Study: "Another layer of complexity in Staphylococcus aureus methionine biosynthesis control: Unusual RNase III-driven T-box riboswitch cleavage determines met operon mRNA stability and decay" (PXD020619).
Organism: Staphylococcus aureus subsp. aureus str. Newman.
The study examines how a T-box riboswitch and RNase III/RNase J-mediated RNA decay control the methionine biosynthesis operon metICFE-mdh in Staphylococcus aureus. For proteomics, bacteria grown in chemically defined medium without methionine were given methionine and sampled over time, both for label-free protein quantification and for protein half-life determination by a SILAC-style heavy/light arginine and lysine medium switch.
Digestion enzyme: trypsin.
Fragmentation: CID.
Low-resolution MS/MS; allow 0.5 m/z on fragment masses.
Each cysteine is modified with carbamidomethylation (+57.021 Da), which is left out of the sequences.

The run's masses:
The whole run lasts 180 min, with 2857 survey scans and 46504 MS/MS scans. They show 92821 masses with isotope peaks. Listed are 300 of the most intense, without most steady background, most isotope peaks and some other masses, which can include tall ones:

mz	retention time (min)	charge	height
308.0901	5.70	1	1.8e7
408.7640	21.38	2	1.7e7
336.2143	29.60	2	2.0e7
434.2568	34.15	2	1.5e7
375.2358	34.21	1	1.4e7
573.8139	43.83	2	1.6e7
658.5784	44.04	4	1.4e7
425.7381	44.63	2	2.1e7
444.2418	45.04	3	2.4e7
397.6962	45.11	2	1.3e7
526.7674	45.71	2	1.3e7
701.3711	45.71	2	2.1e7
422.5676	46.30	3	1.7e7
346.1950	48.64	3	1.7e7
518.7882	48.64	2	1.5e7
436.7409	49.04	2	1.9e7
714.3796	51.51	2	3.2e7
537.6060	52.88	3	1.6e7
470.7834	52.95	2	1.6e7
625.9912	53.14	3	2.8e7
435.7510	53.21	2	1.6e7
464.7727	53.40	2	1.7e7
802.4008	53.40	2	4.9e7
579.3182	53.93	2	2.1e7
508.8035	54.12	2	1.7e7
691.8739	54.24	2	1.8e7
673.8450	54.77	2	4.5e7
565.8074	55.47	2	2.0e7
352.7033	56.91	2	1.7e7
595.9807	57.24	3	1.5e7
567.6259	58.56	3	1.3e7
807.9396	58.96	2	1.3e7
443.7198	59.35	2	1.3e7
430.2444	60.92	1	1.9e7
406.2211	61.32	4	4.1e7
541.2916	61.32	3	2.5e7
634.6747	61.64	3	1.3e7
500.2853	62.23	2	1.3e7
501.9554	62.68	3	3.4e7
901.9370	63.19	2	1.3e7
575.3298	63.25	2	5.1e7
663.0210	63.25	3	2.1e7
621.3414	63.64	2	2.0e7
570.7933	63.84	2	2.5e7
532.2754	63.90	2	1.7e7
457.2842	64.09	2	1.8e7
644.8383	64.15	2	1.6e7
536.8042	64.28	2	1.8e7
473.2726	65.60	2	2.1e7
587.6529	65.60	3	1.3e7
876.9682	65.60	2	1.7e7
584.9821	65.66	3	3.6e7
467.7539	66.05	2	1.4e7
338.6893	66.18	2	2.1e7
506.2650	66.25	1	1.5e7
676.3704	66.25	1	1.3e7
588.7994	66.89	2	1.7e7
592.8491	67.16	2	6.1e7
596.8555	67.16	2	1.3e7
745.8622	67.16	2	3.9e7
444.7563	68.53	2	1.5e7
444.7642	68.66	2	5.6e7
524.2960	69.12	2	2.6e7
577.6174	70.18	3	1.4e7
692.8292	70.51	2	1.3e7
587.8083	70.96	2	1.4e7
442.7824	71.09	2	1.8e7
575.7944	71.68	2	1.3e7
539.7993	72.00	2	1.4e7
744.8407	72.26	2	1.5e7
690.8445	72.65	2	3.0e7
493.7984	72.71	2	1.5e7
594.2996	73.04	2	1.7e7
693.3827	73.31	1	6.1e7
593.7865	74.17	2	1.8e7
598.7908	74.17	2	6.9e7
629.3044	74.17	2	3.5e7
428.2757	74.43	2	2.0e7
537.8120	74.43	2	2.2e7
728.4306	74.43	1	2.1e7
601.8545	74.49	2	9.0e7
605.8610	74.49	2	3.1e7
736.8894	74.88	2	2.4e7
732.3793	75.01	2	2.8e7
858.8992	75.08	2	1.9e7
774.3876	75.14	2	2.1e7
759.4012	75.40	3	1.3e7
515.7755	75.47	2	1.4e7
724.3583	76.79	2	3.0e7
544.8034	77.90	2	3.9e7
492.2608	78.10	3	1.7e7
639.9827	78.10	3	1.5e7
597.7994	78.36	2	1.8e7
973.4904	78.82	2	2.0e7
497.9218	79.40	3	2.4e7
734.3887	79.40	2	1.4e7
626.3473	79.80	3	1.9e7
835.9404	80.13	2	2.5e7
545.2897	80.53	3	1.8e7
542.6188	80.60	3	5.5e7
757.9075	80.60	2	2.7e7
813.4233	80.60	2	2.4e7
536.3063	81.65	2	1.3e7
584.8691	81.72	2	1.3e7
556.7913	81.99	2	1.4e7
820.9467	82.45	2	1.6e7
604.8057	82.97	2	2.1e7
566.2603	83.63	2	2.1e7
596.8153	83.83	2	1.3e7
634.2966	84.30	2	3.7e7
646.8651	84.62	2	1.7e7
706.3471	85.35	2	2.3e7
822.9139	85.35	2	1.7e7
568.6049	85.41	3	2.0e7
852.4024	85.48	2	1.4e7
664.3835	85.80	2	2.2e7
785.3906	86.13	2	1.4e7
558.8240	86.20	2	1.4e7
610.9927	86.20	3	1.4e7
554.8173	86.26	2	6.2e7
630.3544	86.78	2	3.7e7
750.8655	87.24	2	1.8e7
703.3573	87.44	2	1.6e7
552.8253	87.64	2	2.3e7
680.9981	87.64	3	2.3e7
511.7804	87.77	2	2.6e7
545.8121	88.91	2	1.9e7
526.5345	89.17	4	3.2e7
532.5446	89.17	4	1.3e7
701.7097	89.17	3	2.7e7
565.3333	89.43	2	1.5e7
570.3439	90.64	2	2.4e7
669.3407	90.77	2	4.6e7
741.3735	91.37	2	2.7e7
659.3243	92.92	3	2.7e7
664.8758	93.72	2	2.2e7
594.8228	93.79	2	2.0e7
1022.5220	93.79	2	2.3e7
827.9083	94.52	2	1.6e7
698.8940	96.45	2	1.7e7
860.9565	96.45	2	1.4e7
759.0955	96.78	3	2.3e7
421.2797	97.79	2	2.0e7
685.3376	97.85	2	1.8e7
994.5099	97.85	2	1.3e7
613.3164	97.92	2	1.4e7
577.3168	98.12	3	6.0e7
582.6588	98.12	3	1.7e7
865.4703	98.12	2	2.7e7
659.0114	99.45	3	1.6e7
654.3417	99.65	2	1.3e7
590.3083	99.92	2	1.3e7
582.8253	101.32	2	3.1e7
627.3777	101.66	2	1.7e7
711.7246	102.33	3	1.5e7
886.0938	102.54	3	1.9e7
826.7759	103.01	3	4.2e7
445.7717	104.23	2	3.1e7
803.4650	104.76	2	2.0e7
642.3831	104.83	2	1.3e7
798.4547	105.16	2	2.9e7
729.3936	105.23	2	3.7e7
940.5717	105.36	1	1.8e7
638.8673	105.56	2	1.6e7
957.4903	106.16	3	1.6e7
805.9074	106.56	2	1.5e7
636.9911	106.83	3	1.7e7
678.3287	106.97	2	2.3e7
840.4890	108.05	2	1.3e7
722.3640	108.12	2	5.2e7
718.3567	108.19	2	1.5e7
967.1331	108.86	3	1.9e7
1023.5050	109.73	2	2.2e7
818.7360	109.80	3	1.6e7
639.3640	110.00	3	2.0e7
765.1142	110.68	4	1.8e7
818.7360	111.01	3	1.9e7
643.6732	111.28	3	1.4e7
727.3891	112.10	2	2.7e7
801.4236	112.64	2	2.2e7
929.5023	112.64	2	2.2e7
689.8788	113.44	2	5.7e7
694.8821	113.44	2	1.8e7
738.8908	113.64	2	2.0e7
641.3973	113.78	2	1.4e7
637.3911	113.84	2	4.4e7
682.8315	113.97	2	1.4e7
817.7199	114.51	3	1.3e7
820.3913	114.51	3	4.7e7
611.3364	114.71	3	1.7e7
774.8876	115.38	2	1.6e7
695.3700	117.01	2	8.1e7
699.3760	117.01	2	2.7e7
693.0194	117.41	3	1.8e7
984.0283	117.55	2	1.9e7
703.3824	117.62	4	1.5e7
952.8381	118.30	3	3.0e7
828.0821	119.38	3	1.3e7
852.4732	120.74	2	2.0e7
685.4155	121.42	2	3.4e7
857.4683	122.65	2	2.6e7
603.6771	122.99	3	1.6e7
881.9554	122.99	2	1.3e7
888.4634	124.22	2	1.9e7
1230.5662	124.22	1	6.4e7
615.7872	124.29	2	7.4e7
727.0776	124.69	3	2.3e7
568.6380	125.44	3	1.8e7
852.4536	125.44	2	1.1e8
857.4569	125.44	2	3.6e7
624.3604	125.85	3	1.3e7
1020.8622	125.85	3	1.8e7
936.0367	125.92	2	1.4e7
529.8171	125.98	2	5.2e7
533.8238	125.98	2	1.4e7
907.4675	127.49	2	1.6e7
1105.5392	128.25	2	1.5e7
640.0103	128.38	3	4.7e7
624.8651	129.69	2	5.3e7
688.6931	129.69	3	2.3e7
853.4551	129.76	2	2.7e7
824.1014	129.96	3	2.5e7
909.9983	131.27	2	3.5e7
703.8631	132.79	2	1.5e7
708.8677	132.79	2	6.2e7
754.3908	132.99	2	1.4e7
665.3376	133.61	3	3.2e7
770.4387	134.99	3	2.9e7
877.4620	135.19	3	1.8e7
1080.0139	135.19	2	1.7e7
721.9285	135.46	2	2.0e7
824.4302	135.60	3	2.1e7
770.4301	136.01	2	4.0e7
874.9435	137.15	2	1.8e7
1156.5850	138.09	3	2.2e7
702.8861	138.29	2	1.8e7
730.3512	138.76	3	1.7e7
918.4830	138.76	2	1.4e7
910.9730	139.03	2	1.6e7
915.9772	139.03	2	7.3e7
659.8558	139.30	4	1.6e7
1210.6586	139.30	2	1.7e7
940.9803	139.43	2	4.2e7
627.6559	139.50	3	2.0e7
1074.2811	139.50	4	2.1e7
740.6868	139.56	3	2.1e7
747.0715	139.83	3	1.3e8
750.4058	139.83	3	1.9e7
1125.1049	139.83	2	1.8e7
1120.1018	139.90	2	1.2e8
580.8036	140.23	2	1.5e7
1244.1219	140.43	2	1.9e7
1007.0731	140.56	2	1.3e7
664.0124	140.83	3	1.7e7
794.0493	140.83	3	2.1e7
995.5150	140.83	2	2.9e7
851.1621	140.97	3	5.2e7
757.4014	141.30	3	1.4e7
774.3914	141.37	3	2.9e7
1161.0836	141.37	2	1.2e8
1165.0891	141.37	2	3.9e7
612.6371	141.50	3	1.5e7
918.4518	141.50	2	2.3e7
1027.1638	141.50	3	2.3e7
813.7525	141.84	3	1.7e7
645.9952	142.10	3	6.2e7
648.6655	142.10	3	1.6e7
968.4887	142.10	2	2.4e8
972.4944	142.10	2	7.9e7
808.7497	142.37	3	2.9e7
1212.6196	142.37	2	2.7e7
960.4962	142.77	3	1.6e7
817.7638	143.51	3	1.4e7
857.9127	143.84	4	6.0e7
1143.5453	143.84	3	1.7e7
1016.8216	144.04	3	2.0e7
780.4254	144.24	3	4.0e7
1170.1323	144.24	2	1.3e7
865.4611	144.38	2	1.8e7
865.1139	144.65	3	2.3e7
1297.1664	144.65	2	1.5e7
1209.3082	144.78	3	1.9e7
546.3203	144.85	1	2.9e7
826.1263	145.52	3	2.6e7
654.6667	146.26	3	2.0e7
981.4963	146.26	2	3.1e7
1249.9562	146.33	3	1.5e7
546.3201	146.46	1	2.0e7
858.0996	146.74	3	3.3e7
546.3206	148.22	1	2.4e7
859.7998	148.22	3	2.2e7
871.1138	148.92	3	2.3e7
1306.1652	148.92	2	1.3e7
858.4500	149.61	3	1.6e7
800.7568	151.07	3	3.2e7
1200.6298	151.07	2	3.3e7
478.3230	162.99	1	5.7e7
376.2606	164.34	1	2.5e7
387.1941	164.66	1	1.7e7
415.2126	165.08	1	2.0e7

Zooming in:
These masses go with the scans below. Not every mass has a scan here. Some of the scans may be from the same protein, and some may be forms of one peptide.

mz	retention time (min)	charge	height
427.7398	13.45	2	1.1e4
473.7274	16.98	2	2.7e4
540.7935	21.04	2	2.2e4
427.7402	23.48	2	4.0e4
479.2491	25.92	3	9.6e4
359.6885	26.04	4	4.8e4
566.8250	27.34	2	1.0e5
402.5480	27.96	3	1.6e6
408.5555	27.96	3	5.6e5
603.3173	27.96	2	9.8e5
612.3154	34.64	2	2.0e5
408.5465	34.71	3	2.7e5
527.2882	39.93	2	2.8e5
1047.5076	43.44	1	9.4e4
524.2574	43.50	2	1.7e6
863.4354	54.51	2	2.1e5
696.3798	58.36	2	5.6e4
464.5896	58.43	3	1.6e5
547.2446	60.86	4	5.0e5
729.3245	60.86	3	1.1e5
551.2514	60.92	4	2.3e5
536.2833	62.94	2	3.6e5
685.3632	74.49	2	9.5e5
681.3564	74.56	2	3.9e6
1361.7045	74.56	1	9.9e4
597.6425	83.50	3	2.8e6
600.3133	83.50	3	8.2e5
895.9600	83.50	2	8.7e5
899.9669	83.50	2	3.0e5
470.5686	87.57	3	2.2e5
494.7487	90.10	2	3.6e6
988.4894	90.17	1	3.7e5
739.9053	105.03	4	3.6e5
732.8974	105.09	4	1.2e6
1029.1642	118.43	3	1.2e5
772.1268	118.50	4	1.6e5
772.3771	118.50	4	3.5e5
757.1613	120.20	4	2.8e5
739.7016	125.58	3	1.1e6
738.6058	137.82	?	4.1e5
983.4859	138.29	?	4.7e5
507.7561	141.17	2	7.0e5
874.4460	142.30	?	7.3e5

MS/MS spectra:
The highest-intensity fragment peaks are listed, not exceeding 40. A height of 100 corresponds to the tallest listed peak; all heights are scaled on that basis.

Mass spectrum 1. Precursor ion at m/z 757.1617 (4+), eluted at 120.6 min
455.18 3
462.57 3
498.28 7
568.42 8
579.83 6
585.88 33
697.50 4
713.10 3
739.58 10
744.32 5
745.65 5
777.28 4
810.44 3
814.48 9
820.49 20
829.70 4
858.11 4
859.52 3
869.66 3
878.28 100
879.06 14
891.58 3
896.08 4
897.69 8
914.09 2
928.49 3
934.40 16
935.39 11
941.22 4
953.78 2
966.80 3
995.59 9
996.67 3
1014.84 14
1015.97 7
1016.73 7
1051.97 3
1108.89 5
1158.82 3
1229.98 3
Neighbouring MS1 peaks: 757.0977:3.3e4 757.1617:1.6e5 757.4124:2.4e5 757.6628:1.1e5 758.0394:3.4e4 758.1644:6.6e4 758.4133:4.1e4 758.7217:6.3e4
Shortlist:
#1 (+26.02)-LSNNIEINAYIPGIGHNLQEHSVVLVR [0.80]
Peak annotations:
829.70 → y15(2+)
878.28 → y16(2+)
585.88 → y16(3+)
1051.97 → y19(2+)
1108.89 → y20(2+)
739.58 → y20(3+)
1229.98 → y22(2+)
455.18 → b4
568.42 → b5
697.50 → b6
810.44 → b7
995.59 → b9
1158.82 → b10
814.48 → y22-H2O(3+) or b22(3+)
820.49 → y22(3+) or y15-H2O(2+)
996.67 → b9 iso1

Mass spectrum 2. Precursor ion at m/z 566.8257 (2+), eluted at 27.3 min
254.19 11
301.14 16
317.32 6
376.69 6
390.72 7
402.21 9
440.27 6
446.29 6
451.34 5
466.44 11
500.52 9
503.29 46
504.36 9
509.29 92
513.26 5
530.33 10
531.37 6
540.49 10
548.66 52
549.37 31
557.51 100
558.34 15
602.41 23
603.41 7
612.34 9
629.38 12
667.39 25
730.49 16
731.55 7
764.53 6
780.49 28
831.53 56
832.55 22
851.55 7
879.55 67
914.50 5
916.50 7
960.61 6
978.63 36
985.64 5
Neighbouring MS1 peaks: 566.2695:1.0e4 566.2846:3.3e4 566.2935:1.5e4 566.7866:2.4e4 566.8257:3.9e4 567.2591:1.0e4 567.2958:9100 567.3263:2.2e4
Shortlist:
#1 DR(+10.01)QQEIVVK(+8.01) [0.99]
Peak annotations:
466.44 → y4
509.29 → y8(2+)
667.39 → b5
780.49 → b6
879.55 → b7
440.27 → b7(2+)
978.63 → b8
500.52 → y8-H2O(2+)
960.61 → b8-H2O
254.19 → a2 or y2
557.51 → prec-H2O(2+)

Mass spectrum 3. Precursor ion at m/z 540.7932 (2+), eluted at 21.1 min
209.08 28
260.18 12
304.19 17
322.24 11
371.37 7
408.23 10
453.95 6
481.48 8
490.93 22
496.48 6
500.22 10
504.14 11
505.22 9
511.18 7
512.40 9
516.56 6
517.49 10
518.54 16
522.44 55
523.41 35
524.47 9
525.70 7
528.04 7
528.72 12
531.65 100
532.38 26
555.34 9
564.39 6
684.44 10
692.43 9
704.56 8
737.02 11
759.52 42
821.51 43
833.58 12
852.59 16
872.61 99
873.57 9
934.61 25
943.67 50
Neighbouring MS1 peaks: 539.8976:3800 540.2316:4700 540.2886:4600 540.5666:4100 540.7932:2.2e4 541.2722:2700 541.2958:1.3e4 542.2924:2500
Shortlist:
#1 HAINQQELK [0.99]
Peak annotations:
260.18 → y2
517.49 → y4
759.52 → y6
872.61 → y7
943.67 → y8
209.08 → b2
322.24 → b3
564.39 → b5
692.43 → b6
821.51 → b7
934.61 → b8
371.37 → y3-H2O
304.19 → b3-H2O
531.65 → prec-H2O(2+)
873.57 → y7 iso1

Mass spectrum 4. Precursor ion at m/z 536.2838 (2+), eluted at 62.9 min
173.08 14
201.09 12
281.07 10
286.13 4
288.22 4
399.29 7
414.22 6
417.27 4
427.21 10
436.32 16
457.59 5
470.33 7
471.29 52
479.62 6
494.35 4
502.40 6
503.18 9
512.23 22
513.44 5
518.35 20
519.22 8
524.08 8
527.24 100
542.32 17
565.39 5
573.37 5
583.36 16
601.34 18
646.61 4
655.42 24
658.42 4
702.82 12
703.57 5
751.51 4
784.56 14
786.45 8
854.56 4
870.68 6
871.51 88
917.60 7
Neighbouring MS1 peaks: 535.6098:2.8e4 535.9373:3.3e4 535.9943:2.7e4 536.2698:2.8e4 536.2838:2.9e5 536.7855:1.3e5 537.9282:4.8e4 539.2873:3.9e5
Shortlist:
#1 SLSELAGQMK(+8.01) [0.99]
Peak annotations:
286.13 → y2
414.22 → y3
471.29 → y4
542.32 → y5
655.42 → y6
784.56 → y7
871.51 → y8
436.32 → y8(2+)
201.09 → b2
288.22 → b3
417.27 → b4
601.34 → b6
658.42 → b7
786.45 → b8
917.60 → b9
399.29 → b4-H2O
512.23 → b5-H2O
583.36 → b6-H2O
173.08 → a2
502.40 → a5
573.37 → a6
527.24 → prec-H2O(2+)

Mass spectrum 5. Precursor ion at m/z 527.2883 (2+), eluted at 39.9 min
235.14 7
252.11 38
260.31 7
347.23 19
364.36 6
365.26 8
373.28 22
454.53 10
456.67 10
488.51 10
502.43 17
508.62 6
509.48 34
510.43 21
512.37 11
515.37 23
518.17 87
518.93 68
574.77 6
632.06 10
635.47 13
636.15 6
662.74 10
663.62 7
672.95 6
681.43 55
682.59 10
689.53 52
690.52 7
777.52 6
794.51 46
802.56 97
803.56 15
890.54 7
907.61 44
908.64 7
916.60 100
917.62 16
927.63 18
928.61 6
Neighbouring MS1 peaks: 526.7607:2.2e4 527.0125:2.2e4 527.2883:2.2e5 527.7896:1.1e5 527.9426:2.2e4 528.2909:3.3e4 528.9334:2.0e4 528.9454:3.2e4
Shortlist:
#1 HNISNDIIK [0.99]
Peak annotations:
260.31 → y2
373.28 → y3
488.51 → y4
689.53 → y6
802.56 → y7
916.60 → y8
252.11 → b2
365.26 → b3
681.43 → b6
794.51 → b7
907.61 → b8
454.53 → b8(2+)
235.14 → b2-NH3
347.23 → b3-H2O
777.52 → b7-NH3
890.54 → b8-NH3
518.17 → prec-H2O(2+)
682.59 → b6 iso1
690.52 → y6 iso1
803.56 → y7 iso1
908.64 → b8 iso1
917.62 → y8 iso1

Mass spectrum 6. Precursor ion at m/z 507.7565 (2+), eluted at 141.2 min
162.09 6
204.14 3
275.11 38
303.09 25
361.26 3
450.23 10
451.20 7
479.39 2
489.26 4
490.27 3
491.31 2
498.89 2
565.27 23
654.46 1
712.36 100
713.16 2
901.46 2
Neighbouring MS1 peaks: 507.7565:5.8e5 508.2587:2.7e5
Shortlist: none found

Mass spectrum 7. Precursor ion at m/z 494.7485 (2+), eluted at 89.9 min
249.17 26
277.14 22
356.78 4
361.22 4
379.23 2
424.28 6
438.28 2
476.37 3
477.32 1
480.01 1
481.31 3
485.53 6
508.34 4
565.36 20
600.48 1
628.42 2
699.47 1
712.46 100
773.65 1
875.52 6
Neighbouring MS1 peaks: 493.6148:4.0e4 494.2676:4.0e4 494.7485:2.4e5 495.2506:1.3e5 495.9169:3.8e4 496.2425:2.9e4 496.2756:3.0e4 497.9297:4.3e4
Shortlist:
#1 IYFGFADR [0.99]
Peak annotations:
361.22 → y3
508.34 → y4
565.36 → y5
712.46 → y6
356.78 → y6(2+)
875.52 → y7
277.14 → b2
424.28 → b3
481.31 → b4
628.42 → b5
699.47 → b6
249.17 → a2

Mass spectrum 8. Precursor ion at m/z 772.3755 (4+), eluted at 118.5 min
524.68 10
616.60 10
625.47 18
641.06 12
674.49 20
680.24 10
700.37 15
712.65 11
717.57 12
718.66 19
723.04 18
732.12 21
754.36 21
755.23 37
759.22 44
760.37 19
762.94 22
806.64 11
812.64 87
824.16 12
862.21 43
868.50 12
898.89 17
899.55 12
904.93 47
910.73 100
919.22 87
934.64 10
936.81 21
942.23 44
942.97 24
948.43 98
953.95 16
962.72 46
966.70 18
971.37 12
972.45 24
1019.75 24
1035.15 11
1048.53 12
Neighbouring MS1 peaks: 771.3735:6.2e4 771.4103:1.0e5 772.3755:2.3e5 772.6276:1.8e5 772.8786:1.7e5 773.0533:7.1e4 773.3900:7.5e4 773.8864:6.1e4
Shortlist:
#1 DGAINKGDYNNSNVDDLINQLNHTVDVK as its M+1 isotope [0.65]
#2 DGAINKGDYNNSNVDDLINQLN(+0.98)HTVDVK [0.10]
Peak annotations (first sequence):
641.06 → y11(2+)
755.23 → y13(2+)
862.21 → y15(2+)
919.22 → y16(2+)
962.72 → y17(2+)
1019.75 → y18(2+)
910.73 → y24(3+)
948.43 → y25(3+)
1048.53 → b10
625.47 → b12(2+)
732.12 → b14(2+)
754.36 → b8-NH3
723.04 → b14-H2O(2+)
680.24 → y18(3+) or y6-H2O
812.64 → y14(2+) or y7

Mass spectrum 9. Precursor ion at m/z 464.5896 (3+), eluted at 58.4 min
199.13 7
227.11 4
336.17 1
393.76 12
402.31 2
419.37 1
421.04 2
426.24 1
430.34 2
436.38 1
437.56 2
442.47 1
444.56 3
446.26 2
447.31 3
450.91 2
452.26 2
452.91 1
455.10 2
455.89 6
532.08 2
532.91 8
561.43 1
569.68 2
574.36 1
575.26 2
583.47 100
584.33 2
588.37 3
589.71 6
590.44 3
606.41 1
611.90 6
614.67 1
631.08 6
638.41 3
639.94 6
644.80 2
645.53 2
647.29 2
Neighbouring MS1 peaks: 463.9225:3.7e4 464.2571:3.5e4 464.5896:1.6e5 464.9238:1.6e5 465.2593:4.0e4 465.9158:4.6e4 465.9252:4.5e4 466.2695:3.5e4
Shortlist:
#1 LITYDGRPELSK [0.90]
Peak annotations:
393.76 → y7(2+)
532.91 → y9(2+)
583.47 → y10(2+)
639.94 → y11(2+)
227.11 → b2
588.37 → b5-H2O
199.13 → a2

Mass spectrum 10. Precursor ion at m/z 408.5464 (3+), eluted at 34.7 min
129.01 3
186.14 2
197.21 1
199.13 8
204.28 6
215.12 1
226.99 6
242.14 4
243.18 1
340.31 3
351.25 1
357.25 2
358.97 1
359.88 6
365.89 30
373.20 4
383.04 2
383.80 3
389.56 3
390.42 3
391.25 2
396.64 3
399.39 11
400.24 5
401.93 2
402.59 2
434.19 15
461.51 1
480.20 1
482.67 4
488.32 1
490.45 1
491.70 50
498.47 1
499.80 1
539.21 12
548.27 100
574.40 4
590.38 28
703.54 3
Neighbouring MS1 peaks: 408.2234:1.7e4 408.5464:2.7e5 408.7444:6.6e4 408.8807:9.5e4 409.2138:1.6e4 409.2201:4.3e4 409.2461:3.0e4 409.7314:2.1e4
Shortlist:
#1 GALDTSGVDGR(+10.01)R(+10.01) [0.99]
Peak annotations:
340.31 → y6(2+)
434.19 → y8(2+)
491.70 → y9(2+)
548.27 → y10(2+)
365.89 → y10(3+)
129.01 → b2
242.14 → b3
357.25 → b4
539.21 → y10-H2O(2+)

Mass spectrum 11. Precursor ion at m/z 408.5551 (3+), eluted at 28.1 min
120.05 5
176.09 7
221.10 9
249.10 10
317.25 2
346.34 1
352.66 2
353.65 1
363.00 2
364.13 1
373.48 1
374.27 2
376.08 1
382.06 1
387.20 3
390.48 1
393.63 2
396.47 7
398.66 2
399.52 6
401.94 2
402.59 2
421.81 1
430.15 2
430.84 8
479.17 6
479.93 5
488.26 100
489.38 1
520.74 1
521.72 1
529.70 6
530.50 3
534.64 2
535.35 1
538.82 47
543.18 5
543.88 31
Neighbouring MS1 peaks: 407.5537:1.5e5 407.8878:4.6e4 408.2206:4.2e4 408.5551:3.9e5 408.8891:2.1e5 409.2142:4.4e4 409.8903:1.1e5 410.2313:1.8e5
Shortlist:
#1 FTDLNSPQK(+8.01)R(+10.01) [0.99]
Peak annotations:
430.84 → y7(2+)
488.26 → y8(2+)
538.82 → y9(2+)
249.10 → b2
221.10 → a2

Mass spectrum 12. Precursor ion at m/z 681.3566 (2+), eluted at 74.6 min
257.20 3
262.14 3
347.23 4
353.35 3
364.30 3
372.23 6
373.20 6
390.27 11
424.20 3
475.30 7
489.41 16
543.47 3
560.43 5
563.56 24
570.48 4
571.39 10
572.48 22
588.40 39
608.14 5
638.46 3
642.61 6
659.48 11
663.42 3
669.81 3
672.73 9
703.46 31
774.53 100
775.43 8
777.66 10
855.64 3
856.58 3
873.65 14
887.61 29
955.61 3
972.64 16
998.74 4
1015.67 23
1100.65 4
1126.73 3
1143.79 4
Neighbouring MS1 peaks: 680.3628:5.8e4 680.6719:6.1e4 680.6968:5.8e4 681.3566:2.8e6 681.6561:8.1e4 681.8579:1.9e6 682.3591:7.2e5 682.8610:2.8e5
Shortlist:
#1 FAQQIADVVQDK [0.99]
Peak annotations:
262.14 → y2
390.27 → y3
489.41 → y4
703.46 → y6
774.53 → y7
887.61 → y8
1015.67 → y9
1143.79 → y10
572.48 → y10(2+)
608.14 → y11(2+)
347.23 → b3
475.30 → b4
659.48 → b6
873.65 → b8
972.64 → b9
1100.65 → b10
372.23 → y3-H2O
998.74 → y9-NH3
1126.73 → y10-NH3
563.56 → y10-H2O(2+)
855.64 → b8-H2O
856.58 → b8-NH3
955.61 → b9-NH3
560.43 → a5
571.39 → b5-NH3 or y5-NH3
588.40 → b5 or y5
672.73 → prec-H2O(2+)
775.43 → y7 iso1

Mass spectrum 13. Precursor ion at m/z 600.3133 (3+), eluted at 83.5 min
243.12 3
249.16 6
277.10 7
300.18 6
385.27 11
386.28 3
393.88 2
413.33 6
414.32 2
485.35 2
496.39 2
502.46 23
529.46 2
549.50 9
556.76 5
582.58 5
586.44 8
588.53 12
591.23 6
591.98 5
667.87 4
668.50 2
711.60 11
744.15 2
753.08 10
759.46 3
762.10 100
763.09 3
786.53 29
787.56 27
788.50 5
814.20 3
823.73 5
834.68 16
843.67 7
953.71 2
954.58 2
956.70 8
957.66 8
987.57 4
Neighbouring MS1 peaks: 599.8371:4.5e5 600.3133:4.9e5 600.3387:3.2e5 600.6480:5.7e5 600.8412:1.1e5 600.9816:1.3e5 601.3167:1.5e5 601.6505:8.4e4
Shortlist:
#1 LYTSYGTYGFLHQIK(+8.01) [0.90]
Peak annotations:
586.44 → y10(2+)
667.87 → y11(2+)
711.60 → y12(2+)
762.10 → y13(2+)
843.67 → y14(2+)
277.10 → b2
786.53 → b7
393.88 → b7(2+)
753.08 → y13-H2O(2+)
502.46 → y13-H2O(3+)
834.68 → y14-H2O(2+)
249.16 → a2

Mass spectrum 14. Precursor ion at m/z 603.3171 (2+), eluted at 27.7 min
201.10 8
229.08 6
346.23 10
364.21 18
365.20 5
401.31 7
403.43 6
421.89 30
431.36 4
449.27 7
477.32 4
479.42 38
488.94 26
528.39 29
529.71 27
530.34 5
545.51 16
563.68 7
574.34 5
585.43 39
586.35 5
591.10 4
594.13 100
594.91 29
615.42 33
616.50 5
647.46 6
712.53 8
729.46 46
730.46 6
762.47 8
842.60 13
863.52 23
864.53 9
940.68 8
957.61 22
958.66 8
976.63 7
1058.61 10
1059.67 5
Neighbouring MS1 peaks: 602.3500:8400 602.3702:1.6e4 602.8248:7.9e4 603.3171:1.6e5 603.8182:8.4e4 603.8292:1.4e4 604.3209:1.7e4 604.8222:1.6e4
Relative to scan 11, this peptide measures about 18.02 Da lighter. Moved by the same mass, divided by the ion's charge: scan 11's y7(2+) to 421.89, y8(2+) to 479.42, y9(2+) to 529.71.
Shortlist:
#1 FTDLNSPQKR [0.99]
Peak annotations:
431.36 → y3
528.39 → y4
615.42 → y5
729.46 → y6
842.60 → y7
421.89 → y7(2+)
957.61 → y8
479.42 → y8(2+)
1058.61 → y9
529.71 → y9(2+)
364.21 → b3
477.32 → b4
712.53 → y6-NH3
940.68 → y8-NH3
346.23 → b3-H2O
574.34 → b5-NH3
449.27 → a4
594.13 → prec-H2O(2+)
365.20 → b3 iso1
616.50 → y5 iso1
730.46 → y6 iso1
958.66 → y8 iso1
1059.67 → y9 iso1

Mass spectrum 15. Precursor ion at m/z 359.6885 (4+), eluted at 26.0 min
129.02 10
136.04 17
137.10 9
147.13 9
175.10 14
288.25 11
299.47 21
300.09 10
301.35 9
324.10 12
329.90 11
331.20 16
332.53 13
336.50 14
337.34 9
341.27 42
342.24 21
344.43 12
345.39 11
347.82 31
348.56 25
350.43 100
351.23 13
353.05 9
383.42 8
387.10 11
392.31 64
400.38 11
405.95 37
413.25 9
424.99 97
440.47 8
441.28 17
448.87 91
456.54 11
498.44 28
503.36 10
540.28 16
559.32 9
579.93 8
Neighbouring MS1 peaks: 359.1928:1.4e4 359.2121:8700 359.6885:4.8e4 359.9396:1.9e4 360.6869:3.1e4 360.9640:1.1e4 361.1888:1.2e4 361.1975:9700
Shortlist:
#1 YGGYVLAHNKGEK [0.99]
Peak annotations:
147.13 → y1
392.31 → y7(2+)
448.87 → y8(2+)
498.44 → y9(2+)
579.93 → y10(2+)
405.95 → y11(3+)
424.99 → y12(3+)
441.28 → b4
540.28 → b5
136.04 → imm Y

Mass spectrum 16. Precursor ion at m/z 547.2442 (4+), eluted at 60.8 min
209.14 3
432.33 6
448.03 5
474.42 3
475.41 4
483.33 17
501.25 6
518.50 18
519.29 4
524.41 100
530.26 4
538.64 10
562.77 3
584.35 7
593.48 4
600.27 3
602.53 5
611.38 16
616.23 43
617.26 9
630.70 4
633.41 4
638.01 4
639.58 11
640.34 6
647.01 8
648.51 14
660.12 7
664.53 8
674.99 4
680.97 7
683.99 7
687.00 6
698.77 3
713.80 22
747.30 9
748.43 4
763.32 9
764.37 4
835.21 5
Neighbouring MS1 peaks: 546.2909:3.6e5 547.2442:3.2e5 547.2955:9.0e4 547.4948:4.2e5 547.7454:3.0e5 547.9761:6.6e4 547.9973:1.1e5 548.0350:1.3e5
Shortlist:
#1 HAYEDFKQSDAFNDHFSK [0.99]
Peak annotations:
633.41 → y5
747.30 → y6
584.35 → y10(2+)
648.51 → y11(2+)
524.41 → y13(3+)
209.14 → b2
616.23 → b5
763.32 → b6
611.38 → b10(2+)
647.01 → b11(2+)
483.33 → y8(2+) or b4-H2O
617.26 → b5 iso1
748.43 → y6 iso1
764.37 → b6 iso1

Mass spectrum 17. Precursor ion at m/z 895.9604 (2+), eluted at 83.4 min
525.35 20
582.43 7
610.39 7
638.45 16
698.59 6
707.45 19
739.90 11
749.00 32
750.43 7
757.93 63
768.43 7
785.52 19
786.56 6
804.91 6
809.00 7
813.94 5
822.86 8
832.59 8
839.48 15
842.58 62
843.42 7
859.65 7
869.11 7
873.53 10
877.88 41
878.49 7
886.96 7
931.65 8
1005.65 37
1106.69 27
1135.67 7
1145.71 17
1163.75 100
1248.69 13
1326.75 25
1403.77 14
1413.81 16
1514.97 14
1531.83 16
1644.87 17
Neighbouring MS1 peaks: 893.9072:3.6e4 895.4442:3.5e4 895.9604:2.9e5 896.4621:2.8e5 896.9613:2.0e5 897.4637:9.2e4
Relative to scan 13, the neutral mass is about 8.01 Da lighter. Moved by the same mass, divided by the ion's charge: that scan's y10(2+) to 582.43, y12(2+) to 707.45, y13(2+) to 757.93, y14(2+) to 839.48.
Shortlist:
#1 LYTSYGTYGFLHQIK [0.99]
Peak annotations:
525.35 → y4
638.45 → y5
785.52 → y6
842.58 → y7
1005.65 → y8
1106.69 → y9
1163.75 → y10
582.43 → y10(2+)
1326.75 → y11
1413.81 → y12
707.45 → y12(2+)
1514.97 → y13
757.93 → y13(2+)
839.48 → y14(2+)
1403.77 → b12
1531.83 → b13
1644.87 → b14
1145.71 → y10-H2O
698.59 → y12-H2O(2+)
749.00 → y13-H2O(2+)
610.39 → b5-H2O
931.65 → b8-H2O
1135.67 → b10-H2O
1248.69 → b11-H2O
886.96 → prec-H2O(2+)
843.42 → y7 iso1

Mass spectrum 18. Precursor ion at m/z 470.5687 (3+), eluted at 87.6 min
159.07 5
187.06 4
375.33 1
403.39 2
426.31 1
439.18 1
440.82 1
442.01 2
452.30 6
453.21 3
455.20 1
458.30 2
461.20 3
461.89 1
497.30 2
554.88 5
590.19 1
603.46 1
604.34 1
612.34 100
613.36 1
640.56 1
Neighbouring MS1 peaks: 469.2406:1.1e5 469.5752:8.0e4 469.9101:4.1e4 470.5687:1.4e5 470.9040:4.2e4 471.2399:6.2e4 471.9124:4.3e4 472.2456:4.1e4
Shortlist:
#1 SVDDIEGYLKDR [0.90]
Peak annotations:
554.88 → y9(2+)
612.34 → y10(2+)
187.06 → b2
159.07 → a2

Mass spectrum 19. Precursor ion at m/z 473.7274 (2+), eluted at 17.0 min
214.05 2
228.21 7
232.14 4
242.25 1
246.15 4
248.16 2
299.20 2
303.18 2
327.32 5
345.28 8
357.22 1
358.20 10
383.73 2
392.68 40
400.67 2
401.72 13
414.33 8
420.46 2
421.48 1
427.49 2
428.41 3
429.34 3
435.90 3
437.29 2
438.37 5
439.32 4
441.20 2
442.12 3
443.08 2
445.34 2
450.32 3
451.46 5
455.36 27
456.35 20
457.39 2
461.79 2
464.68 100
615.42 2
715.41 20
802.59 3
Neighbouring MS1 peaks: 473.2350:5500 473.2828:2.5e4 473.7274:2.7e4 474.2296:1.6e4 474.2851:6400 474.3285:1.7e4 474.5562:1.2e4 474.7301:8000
Shortlist: unassigned

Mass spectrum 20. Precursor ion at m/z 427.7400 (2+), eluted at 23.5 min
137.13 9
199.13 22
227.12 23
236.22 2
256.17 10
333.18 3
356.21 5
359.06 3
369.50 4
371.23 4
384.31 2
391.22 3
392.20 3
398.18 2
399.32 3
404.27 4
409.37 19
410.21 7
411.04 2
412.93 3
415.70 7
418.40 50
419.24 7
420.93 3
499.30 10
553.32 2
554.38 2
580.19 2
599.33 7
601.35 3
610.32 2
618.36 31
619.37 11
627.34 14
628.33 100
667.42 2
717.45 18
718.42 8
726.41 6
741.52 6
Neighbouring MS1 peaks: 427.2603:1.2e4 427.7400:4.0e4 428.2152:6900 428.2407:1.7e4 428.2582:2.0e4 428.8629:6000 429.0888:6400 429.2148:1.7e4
Shortlist:
#1 IIEAGDTK(+8.01) [0.99]
Peak annotations:
256.17 → y2
371.23 → y3
499.30 → y5
628.33 → y6
741.52 → y7
227.12 → b2
356.21 → b3
599.33 → b6
137.13 → y1-H2O
610.32 → y6-H2O
409.37 → b4-H2O
199.13 → a2
399.32 → a4
418.40 → prec-H2O(2+)

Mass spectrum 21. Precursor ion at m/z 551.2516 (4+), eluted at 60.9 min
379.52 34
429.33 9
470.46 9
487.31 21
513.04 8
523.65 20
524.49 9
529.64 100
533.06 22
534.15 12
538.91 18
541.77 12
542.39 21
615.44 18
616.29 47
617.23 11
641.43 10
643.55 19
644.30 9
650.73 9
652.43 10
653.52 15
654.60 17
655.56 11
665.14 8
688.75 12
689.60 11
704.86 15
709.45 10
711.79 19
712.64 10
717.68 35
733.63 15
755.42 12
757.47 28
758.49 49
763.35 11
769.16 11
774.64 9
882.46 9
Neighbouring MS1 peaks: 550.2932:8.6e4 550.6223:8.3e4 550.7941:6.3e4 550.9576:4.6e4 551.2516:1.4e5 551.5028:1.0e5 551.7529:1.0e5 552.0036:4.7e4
Compared with scan 16, the neutral mass is about 16.03 Da heavier. Shared peaks include that scan's b5 and b6. Shifted by that mass, divided by the ion's charge: scan 16's y13(3+) to 529.64.
Shortlist:
#1 HAYEDFK(+8.01)QSDAFNDHFSK(+8.01) [0.99]
Peak annotations:
641.43 → y5
755.42 → y6
652.43 → y11(2+)
529.64 → y13(3+)
616.29 → b5
763.35 → b6
615.44 → b10(2+)
650.73 → b11(2+)
617.23 → b5 iso1

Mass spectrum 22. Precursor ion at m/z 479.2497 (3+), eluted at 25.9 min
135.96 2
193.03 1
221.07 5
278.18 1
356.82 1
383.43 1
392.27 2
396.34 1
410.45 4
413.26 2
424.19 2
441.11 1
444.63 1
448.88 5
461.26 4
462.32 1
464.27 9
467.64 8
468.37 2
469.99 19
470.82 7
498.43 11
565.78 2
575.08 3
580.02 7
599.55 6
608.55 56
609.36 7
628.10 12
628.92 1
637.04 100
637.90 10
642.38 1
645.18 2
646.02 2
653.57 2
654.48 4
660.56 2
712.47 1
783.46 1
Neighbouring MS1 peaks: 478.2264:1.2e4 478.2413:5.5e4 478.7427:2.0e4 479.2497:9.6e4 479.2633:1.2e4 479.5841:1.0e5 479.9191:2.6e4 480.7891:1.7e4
The same neutral mass as scan 15, in a different charge state and at about the same time. Shared peaks include that scan's y8(2+), y9(2+) and y10(2+).
Shortlist:
#1 YGGYVLAHNKGEK [0.99]
Peak annotations:
461.26 → y4
448.88 → y8(2+)
498.43 → y9(2+)
580.02 → y10(2+)
608.55 → y11(2+)
637.04 → y12(2+)
221.07 → b2
599.55 → y11-H2O(2+)
628.10 → y12-H2O(2+)
413.26 → a4
462.32 → y4 iso1

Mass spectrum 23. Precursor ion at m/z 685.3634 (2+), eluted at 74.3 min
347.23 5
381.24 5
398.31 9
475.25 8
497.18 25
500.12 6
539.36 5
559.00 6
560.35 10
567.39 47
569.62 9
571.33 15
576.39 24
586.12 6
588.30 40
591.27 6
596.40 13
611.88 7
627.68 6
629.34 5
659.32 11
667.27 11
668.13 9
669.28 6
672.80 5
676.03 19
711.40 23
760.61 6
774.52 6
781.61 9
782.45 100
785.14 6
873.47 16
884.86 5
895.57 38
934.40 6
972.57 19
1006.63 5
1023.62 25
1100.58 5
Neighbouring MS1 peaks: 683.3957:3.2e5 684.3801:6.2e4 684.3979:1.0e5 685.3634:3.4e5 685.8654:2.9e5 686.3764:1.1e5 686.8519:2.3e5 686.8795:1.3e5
Relative to scan 12, this peptide measures about 8.01 Da heavier. Shared peaks include scan 12's b3, b4, b6, b8, b9 and b10. Shifted by that mass: scan 12's y3 to 398.31, y4 to 497.18, y6 to 711.40, y7 to 782.45, y8 to 895.57.
Shortlist:
#1 FAQQIADVVQDK(+8.01) [0.99]
Peak annotations:
398.31 → y3
497.18 → y4
596.40 → y5
711.40 → y6
782.45 → y7
895.57 → y8
1023.62 → y9
576.39 → y10(2+)
611.88 → y11(2+)
347.23 → b3
475.25 → b4
588.30 → b5
659.32 → b6
774.52 → b7
873.47 → b8
972.57 → b9
1100.58 → b10
381.24 → y3-NH3
1006.63 → y9-NH3
567.39 → y10-H2O(2+)
571.33 → b5-NH3
560.35 → a5

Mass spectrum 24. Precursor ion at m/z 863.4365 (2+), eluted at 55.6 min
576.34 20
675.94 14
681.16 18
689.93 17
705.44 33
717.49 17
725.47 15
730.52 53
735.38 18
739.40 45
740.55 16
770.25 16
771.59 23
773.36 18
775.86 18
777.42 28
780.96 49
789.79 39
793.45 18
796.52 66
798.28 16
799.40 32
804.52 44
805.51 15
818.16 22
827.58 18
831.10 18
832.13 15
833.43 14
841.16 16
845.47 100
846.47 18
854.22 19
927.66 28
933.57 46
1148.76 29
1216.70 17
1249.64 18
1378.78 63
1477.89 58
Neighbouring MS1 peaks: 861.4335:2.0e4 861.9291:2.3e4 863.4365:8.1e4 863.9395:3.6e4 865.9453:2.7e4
Shortlist:
#1 TAK(+8.01)PVAEVESQTEVTE [0.99]
Peak annotations:
793.45 → y7
777.42 → y14(2+)
576.34 → b6
705.44 → b7
804.52 → b8
933.57 → b9
1148.76 → b11
1249.64 → b12
1378.78 → b13
689.93 → b13(2+)
1477.89 → b14
739.40 → b14(2+)
805.51 → b8 iso1

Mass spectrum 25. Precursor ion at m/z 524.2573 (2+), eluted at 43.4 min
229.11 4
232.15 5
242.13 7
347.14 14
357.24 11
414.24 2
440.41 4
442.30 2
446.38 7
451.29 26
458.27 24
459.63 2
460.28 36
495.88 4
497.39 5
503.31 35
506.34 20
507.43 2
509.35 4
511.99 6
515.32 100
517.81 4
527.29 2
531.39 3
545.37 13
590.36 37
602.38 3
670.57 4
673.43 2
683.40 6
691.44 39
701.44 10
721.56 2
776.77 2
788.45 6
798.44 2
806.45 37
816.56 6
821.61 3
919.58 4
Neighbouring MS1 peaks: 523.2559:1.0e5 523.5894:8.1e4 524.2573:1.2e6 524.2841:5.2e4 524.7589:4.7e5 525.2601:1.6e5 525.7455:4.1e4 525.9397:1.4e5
Compared with scan 10, the neutral mass is about 176.12 Da lighter. The peaks in common include that scan's b3 and b4. Shifted by that mass, divided by the ion's charge: that scan's y10(2+) to 460.28 (y9(2+) here).
Shortlist:
#1 GALDTSGVDGR [0.99]
Peak annotations:
232.15 → y2
347.14 → y3
446.38 → y4
503.31 → y5
590.36 → y6
691.44 → y7
806.45 → y8
919.58 → y9
460.28 → y9(2+)
495.88 → y10(2+)
242.13 → b3
357.24 → b4
458.27 → b5
545.37 → b6
602.38 → b7
701.44 → b8
816.56 → b9
451.29 → y9-H2O(2+)
440.41 → b5-H2O
527.29 → b6-H2O
683.40 → b8-H2O
798.44 → b9-H2O
515.32 → prec-H2O(2+)

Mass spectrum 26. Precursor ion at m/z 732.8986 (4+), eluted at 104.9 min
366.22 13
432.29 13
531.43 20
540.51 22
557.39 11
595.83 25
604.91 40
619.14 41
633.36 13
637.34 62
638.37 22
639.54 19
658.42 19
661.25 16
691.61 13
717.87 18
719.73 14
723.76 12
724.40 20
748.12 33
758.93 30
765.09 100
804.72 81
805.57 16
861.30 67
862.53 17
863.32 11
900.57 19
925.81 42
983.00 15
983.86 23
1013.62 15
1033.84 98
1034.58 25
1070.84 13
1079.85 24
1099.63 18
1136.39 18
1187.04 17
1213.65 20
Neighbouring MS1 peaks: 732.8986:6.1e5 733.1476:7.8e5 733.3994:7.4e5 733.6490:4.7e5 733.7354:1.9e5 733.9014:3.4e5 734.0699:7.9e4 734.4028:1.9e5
Shortlist:
#1 ETIRHPETDEIIIRPDELITPEIAK [0.99]
Peak annotations:
557.39 → y5
658.42 → y6
1013.62 → y9
691.61 → y12(2+)
748.12 → y13(2+)
804.72 → y14(2+)
861.30 → y15(2+)
925.81 → y16(2+)
983.00 → y17(2+)
1033.84 → y18(2+)
765.09 → y20(3+)
637.34 → b5
432.29 → b7(2+)
540.51 → b9(2+)
604.91 → b10(2+)
661.25 → b11(2+)
717.87 → b12(2+)
1079.85 → b18(2+)
1136.39 → b19(2+)
1187.04 → b20(2+)
1070.84 → b18-H2O(2+)
638.37 → b5 iso1

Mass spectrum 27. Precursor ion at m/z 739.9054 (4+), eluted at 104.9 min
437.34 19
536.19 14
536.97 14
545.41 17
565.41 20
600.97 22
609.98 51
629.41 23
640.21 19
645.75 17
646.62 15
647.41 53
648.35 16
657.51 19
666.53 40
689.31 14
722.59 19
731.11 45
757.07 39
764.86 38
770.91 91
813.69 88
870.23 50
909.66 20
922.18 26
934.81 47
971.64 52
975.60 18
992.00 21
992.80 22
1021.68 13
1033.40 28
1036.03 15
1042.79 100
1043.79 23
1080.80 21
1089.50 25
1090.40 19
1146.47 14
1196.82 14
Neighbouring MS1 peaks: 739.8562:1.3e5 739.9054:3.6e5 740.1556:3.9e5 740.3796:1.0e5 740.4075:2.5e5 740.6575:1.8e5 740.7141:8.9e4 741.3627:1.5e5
Shortlist:
#1 ETIR(+10.01)HPETDEIIIR(+10.01)PDELITPEIAK(+8.01) [0.99]
Peak annotations:
565.41 → y5
666.53 → y6
1021.68 → y9
757.07 → y13(2+)
813.69 → y14(2+)
870.23 → y15(2+)
934.81 → y16(2+)
992.00 → y17(2+)
1042.79 → y18(2+)
909.66 → y23(3+)
647.41 → b5
437.34 → b7(2+)
1089.50 → b9
545.41 → b9(2+)
609.98 → b10(2+)
1033.40 → b17(2+)
689.31 → b17(3+)
1146.47 → b19(2+)
1196.82 → b20(2+)
629.41 → b5-H2O
1080.80 → b18-H2O(2+)
648.35 → b5 iso1
1090.40 → b9 iso1

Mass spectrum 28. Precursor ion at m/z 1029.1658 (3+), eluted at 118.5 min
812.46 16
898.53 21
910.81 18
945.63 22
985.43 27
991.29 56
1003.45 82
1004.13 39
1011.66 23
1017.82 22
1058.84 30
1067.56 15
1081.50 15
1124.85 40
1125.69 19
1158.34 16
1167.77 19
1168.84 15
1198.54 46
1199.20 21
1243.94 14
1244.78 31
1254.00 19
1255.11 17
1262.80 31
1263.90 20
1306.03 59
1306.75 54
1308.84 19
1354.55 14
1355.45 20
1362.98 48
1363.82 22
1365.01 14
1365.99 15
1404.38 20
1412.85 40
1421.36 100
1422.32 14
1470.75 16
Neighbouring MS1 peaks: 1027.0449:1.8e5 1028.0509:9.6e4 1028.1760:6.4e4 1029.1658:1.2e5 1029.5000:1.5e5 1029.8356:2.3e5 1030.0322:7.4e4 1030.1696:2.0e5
Shortlist:
#1 DGAINKGDYNNSNVDDLINQLNHTVDVK [0.90]
Peak annotations:
1167.77 → y10
1158.34 → y20(2+)
1243.94 → y22(2+)
1362.98 → b25(2+)
812.46 → y7 or y14(2+)
1168.84 → y10 iso1

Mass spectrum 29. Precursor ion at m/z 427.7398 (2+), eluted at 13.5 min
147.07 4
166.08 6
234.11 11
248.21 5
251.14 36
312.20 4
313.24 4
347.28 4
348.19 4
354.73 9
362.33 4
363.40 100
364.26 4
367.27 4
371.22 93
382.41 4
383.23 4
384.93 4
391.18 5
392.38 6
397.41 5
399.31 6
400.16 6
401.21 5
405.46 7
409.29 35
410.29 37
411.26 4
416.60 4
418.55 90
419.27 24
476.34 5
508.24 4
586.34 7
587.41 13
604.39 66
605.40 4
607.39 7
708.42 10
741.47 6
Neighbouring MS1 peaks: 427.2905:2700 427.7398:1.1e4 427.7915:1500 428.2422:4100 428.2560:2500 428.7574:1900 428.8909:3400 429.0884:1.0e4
Shortlist:
#1 IHQEVTK [0.99]
Peak annotations:
147.07 → y1
248.21 → y2
347.28 → y3
476.34 → y4
604.39 → y5
741.47 → y6
371.22 → y6(2+)
251.14 → b2
508.24 → b4
607.39 → b5
708.42 → b6
354.73 → b6(2+)
586.34 → y5-H2O
587.41 → y5-NH3
234.11 → b2-NH3
418.55 → prec-H2O(2+)
605.40 → y5 iso1

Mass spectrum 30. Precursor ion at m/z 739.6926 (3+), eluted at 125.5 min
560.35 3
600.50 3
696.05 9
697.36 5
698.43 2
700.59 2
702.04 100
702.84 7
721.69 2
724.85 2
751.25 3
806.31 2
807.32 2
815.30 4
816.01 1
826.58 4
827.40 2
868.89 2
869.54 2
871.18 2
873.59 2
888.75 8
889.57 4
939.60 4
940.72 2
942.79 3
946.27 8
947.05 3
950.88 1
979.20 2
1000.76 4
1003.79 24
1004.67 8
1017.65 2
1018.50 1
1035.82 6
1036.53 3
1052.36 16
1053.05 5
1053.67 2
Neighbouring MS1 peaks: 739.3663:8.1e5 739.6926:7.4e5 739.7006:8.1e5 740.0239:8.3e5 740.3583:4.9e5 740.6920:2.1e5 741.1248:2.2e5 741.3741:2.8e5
Shortlist:
#1 LPDDFQ(+0.98)TAEFLLEHGQLDK [0.55]
#2 LPDDFQTAEFLLEHGQ(+0.98)LDK [0.20]
Peak annotations (first sequence):
560.35 → y5
697.36 → y6
826.58 → y7
939.60 → y8
600.50 → y10(2+)
751.25 → y13(2+)
1003.79 → y17(2+)
702.04 → y18(3+)
696.05 → y18-H2O(3+) or b12(2+)
1052.36 → y18(2+) or y9
698.43 → y6 iso1
827.40 → y7 iso1
940.72 → y8 iso1

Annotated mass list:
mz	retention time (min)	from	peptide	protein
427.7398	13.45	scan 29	IHQEVTK	accD
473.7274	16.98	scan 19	not assigned	-
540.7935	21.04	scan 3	HAINQQELK	Dynamin N-terminal domain-containing protein (A0A0H3KGG7)
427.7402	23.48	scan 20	IIEAGDTK(+8.01)	rpoC
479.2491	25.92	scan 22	YGGYVLAHNKGEK	glmM
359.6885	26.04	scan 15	YGGYVLAHNKGEK	glmM
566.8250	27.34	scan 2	DR(+10.01)QQEIVVK(+8.01)	rpoC
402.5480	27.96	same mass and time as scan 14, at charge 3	FTDLNSPQKR	rpsL
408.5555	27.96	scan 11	FTDLNSPQK(+8.01)R(+10.01)	rpsL
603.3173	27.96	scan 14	FTDLNSPQKR	rpsL
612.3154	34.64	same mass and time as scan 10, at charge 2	GALDTSGVDGR(+10.01)R(+10.01)	rpsL
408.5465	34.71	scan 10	GALDTSGVDGR(+10.01)R(+10.01)	rpsL
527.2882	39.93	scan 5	HNISNDIIK	ABC transporter, substrate-binding protein (A0A0H3KDN6)
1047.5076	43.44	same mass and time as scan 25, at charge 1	GALDTSGVDGR	rpsL
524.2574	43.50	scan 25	GALDTSGVDGR	rpsL
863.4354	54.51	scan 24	TAK(+8.01)PVAEVESQTEVTE	rpoC
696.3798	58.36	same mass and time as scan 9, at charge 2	LITYDGRPELSK	ABC transporter, substrate-binding protein (A0A0H3KDN6)
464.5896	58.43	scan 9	LITYDGRPELSK	ABC transporter, substrate-binding protein (A0A0H3KDN6)
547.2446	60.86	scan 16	HAYEDFKQSDAFNDHFSK	traP
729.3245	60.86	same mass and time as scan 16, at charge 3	HAYEDFKQSDAFNDHFSK	traP
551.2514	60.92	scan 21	HAYEDFK(+8.01)QSDAFNDHFSK(+8.01)	traP
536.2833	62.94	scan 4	SLSELAGQMK(+8.01)	glmM
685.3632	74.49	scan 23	FAQQIADVVQDK(+8.01)	glmM
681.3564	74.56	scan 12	FAQQIADVVQDK	glmM
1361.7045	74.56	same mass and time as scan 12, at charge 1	FAQQIADVVQDK	glmM
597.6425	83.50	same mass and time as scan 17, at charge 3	LYTSYGTYGFLHQIK	traP
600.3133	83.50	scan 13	LYTSYGTYGFLHQIK(+8.01)	traP
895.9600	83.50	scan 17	LYTSYGTYGFLHQIK	traP
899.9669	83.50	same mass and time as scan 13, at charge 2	LYTSYGTYGFLHQIK(+8.01)	traP
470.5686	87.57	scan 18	SVDDIEGYLKDR	ABC transporter, substrate-binding protein (A0A0H3KDN6)
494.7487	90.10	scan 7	IYFGFADR	traP
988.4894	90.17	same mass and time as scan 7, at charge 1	IYFGFADR	traP
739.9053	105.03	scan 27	ETIR(+10.01)HPETDEIIIR(+10.01)PDELITPEIAK(+8.01)	rpoC
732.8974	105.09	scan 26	ETIRHPETDEIIIRPDELITPEIAK	rpoC
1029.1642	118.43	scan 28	DGAINKGDYNNSNVDDLINQLNHTVDVK	ABC transporter, substrate-binding protein (A0A0H3KDN6)
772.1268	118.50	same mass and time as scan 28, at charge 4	DGAINKGDYNNSNVDDLINQLNHTVDVK	ABC transporter, substrate-binding protein (A0A0H3KDN6)
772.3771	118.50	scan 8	DGAINKGDYNNSNVDDLINQLNHTVDVK as its M+1 isotope (uncertain)	ABC transporter, substrate-binding protein (A0A0H3KDN6), if the peptide is right
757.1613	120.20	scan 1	(+26.02)-LSNNIEINAYIPGIGHNLQEHSVVLVR (uncertain)	rpsL, if the peptide is right
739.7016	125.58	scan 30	LPDDFQ(+0.98)TAEFLLEHGQLDK (uncertain)	accD, if the peptide is right
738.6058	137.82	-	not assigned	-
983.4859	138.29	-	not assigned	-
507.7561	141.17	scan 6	not assigned	-
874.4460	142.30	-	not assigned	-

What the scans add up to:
- Scans 2, 20, 24, 26 and 27: 4 peptides of DNA-directed RNA polymerase subunit beta' (rpoC, P60284). These scans cover residues 854-878, 990-998, 1084-1091 and 1192-1207 of its 1207 residues.
- Scans 4, 12, 15, 22 and 23: 3 peptides of Phosphoglucosamine mutase (glmM, A6QJ02). These scans cover residues 29-41, 360-369 and 435-446 of its 451 residues.
- Scans 5, 9, 18 and 28: 4 peptides of ABC transporter, substrate-binding protein (NWMN_0173, A0A0H3KDN6). These scans cover residues 337-348, 368-379, 408-435 and 438-446 of its 491 residues. Scan 8 may belong here too.
- Scans 7, 13, 16, 17 and 21: 3 peptides of Signal transduction protein TRAP (traP, Q7A2Q4). These scans cover residues 4-18 and 116-141 of its 167 residues.
- Scans 10, 11, 14 and 25: 3 peptides of Small ribosomal subunit protein uS12 (rpsL, A6QEJ7). These scans cover residues 35-44 and 113-124 of its 137 residues. Scan 1 may belong here too.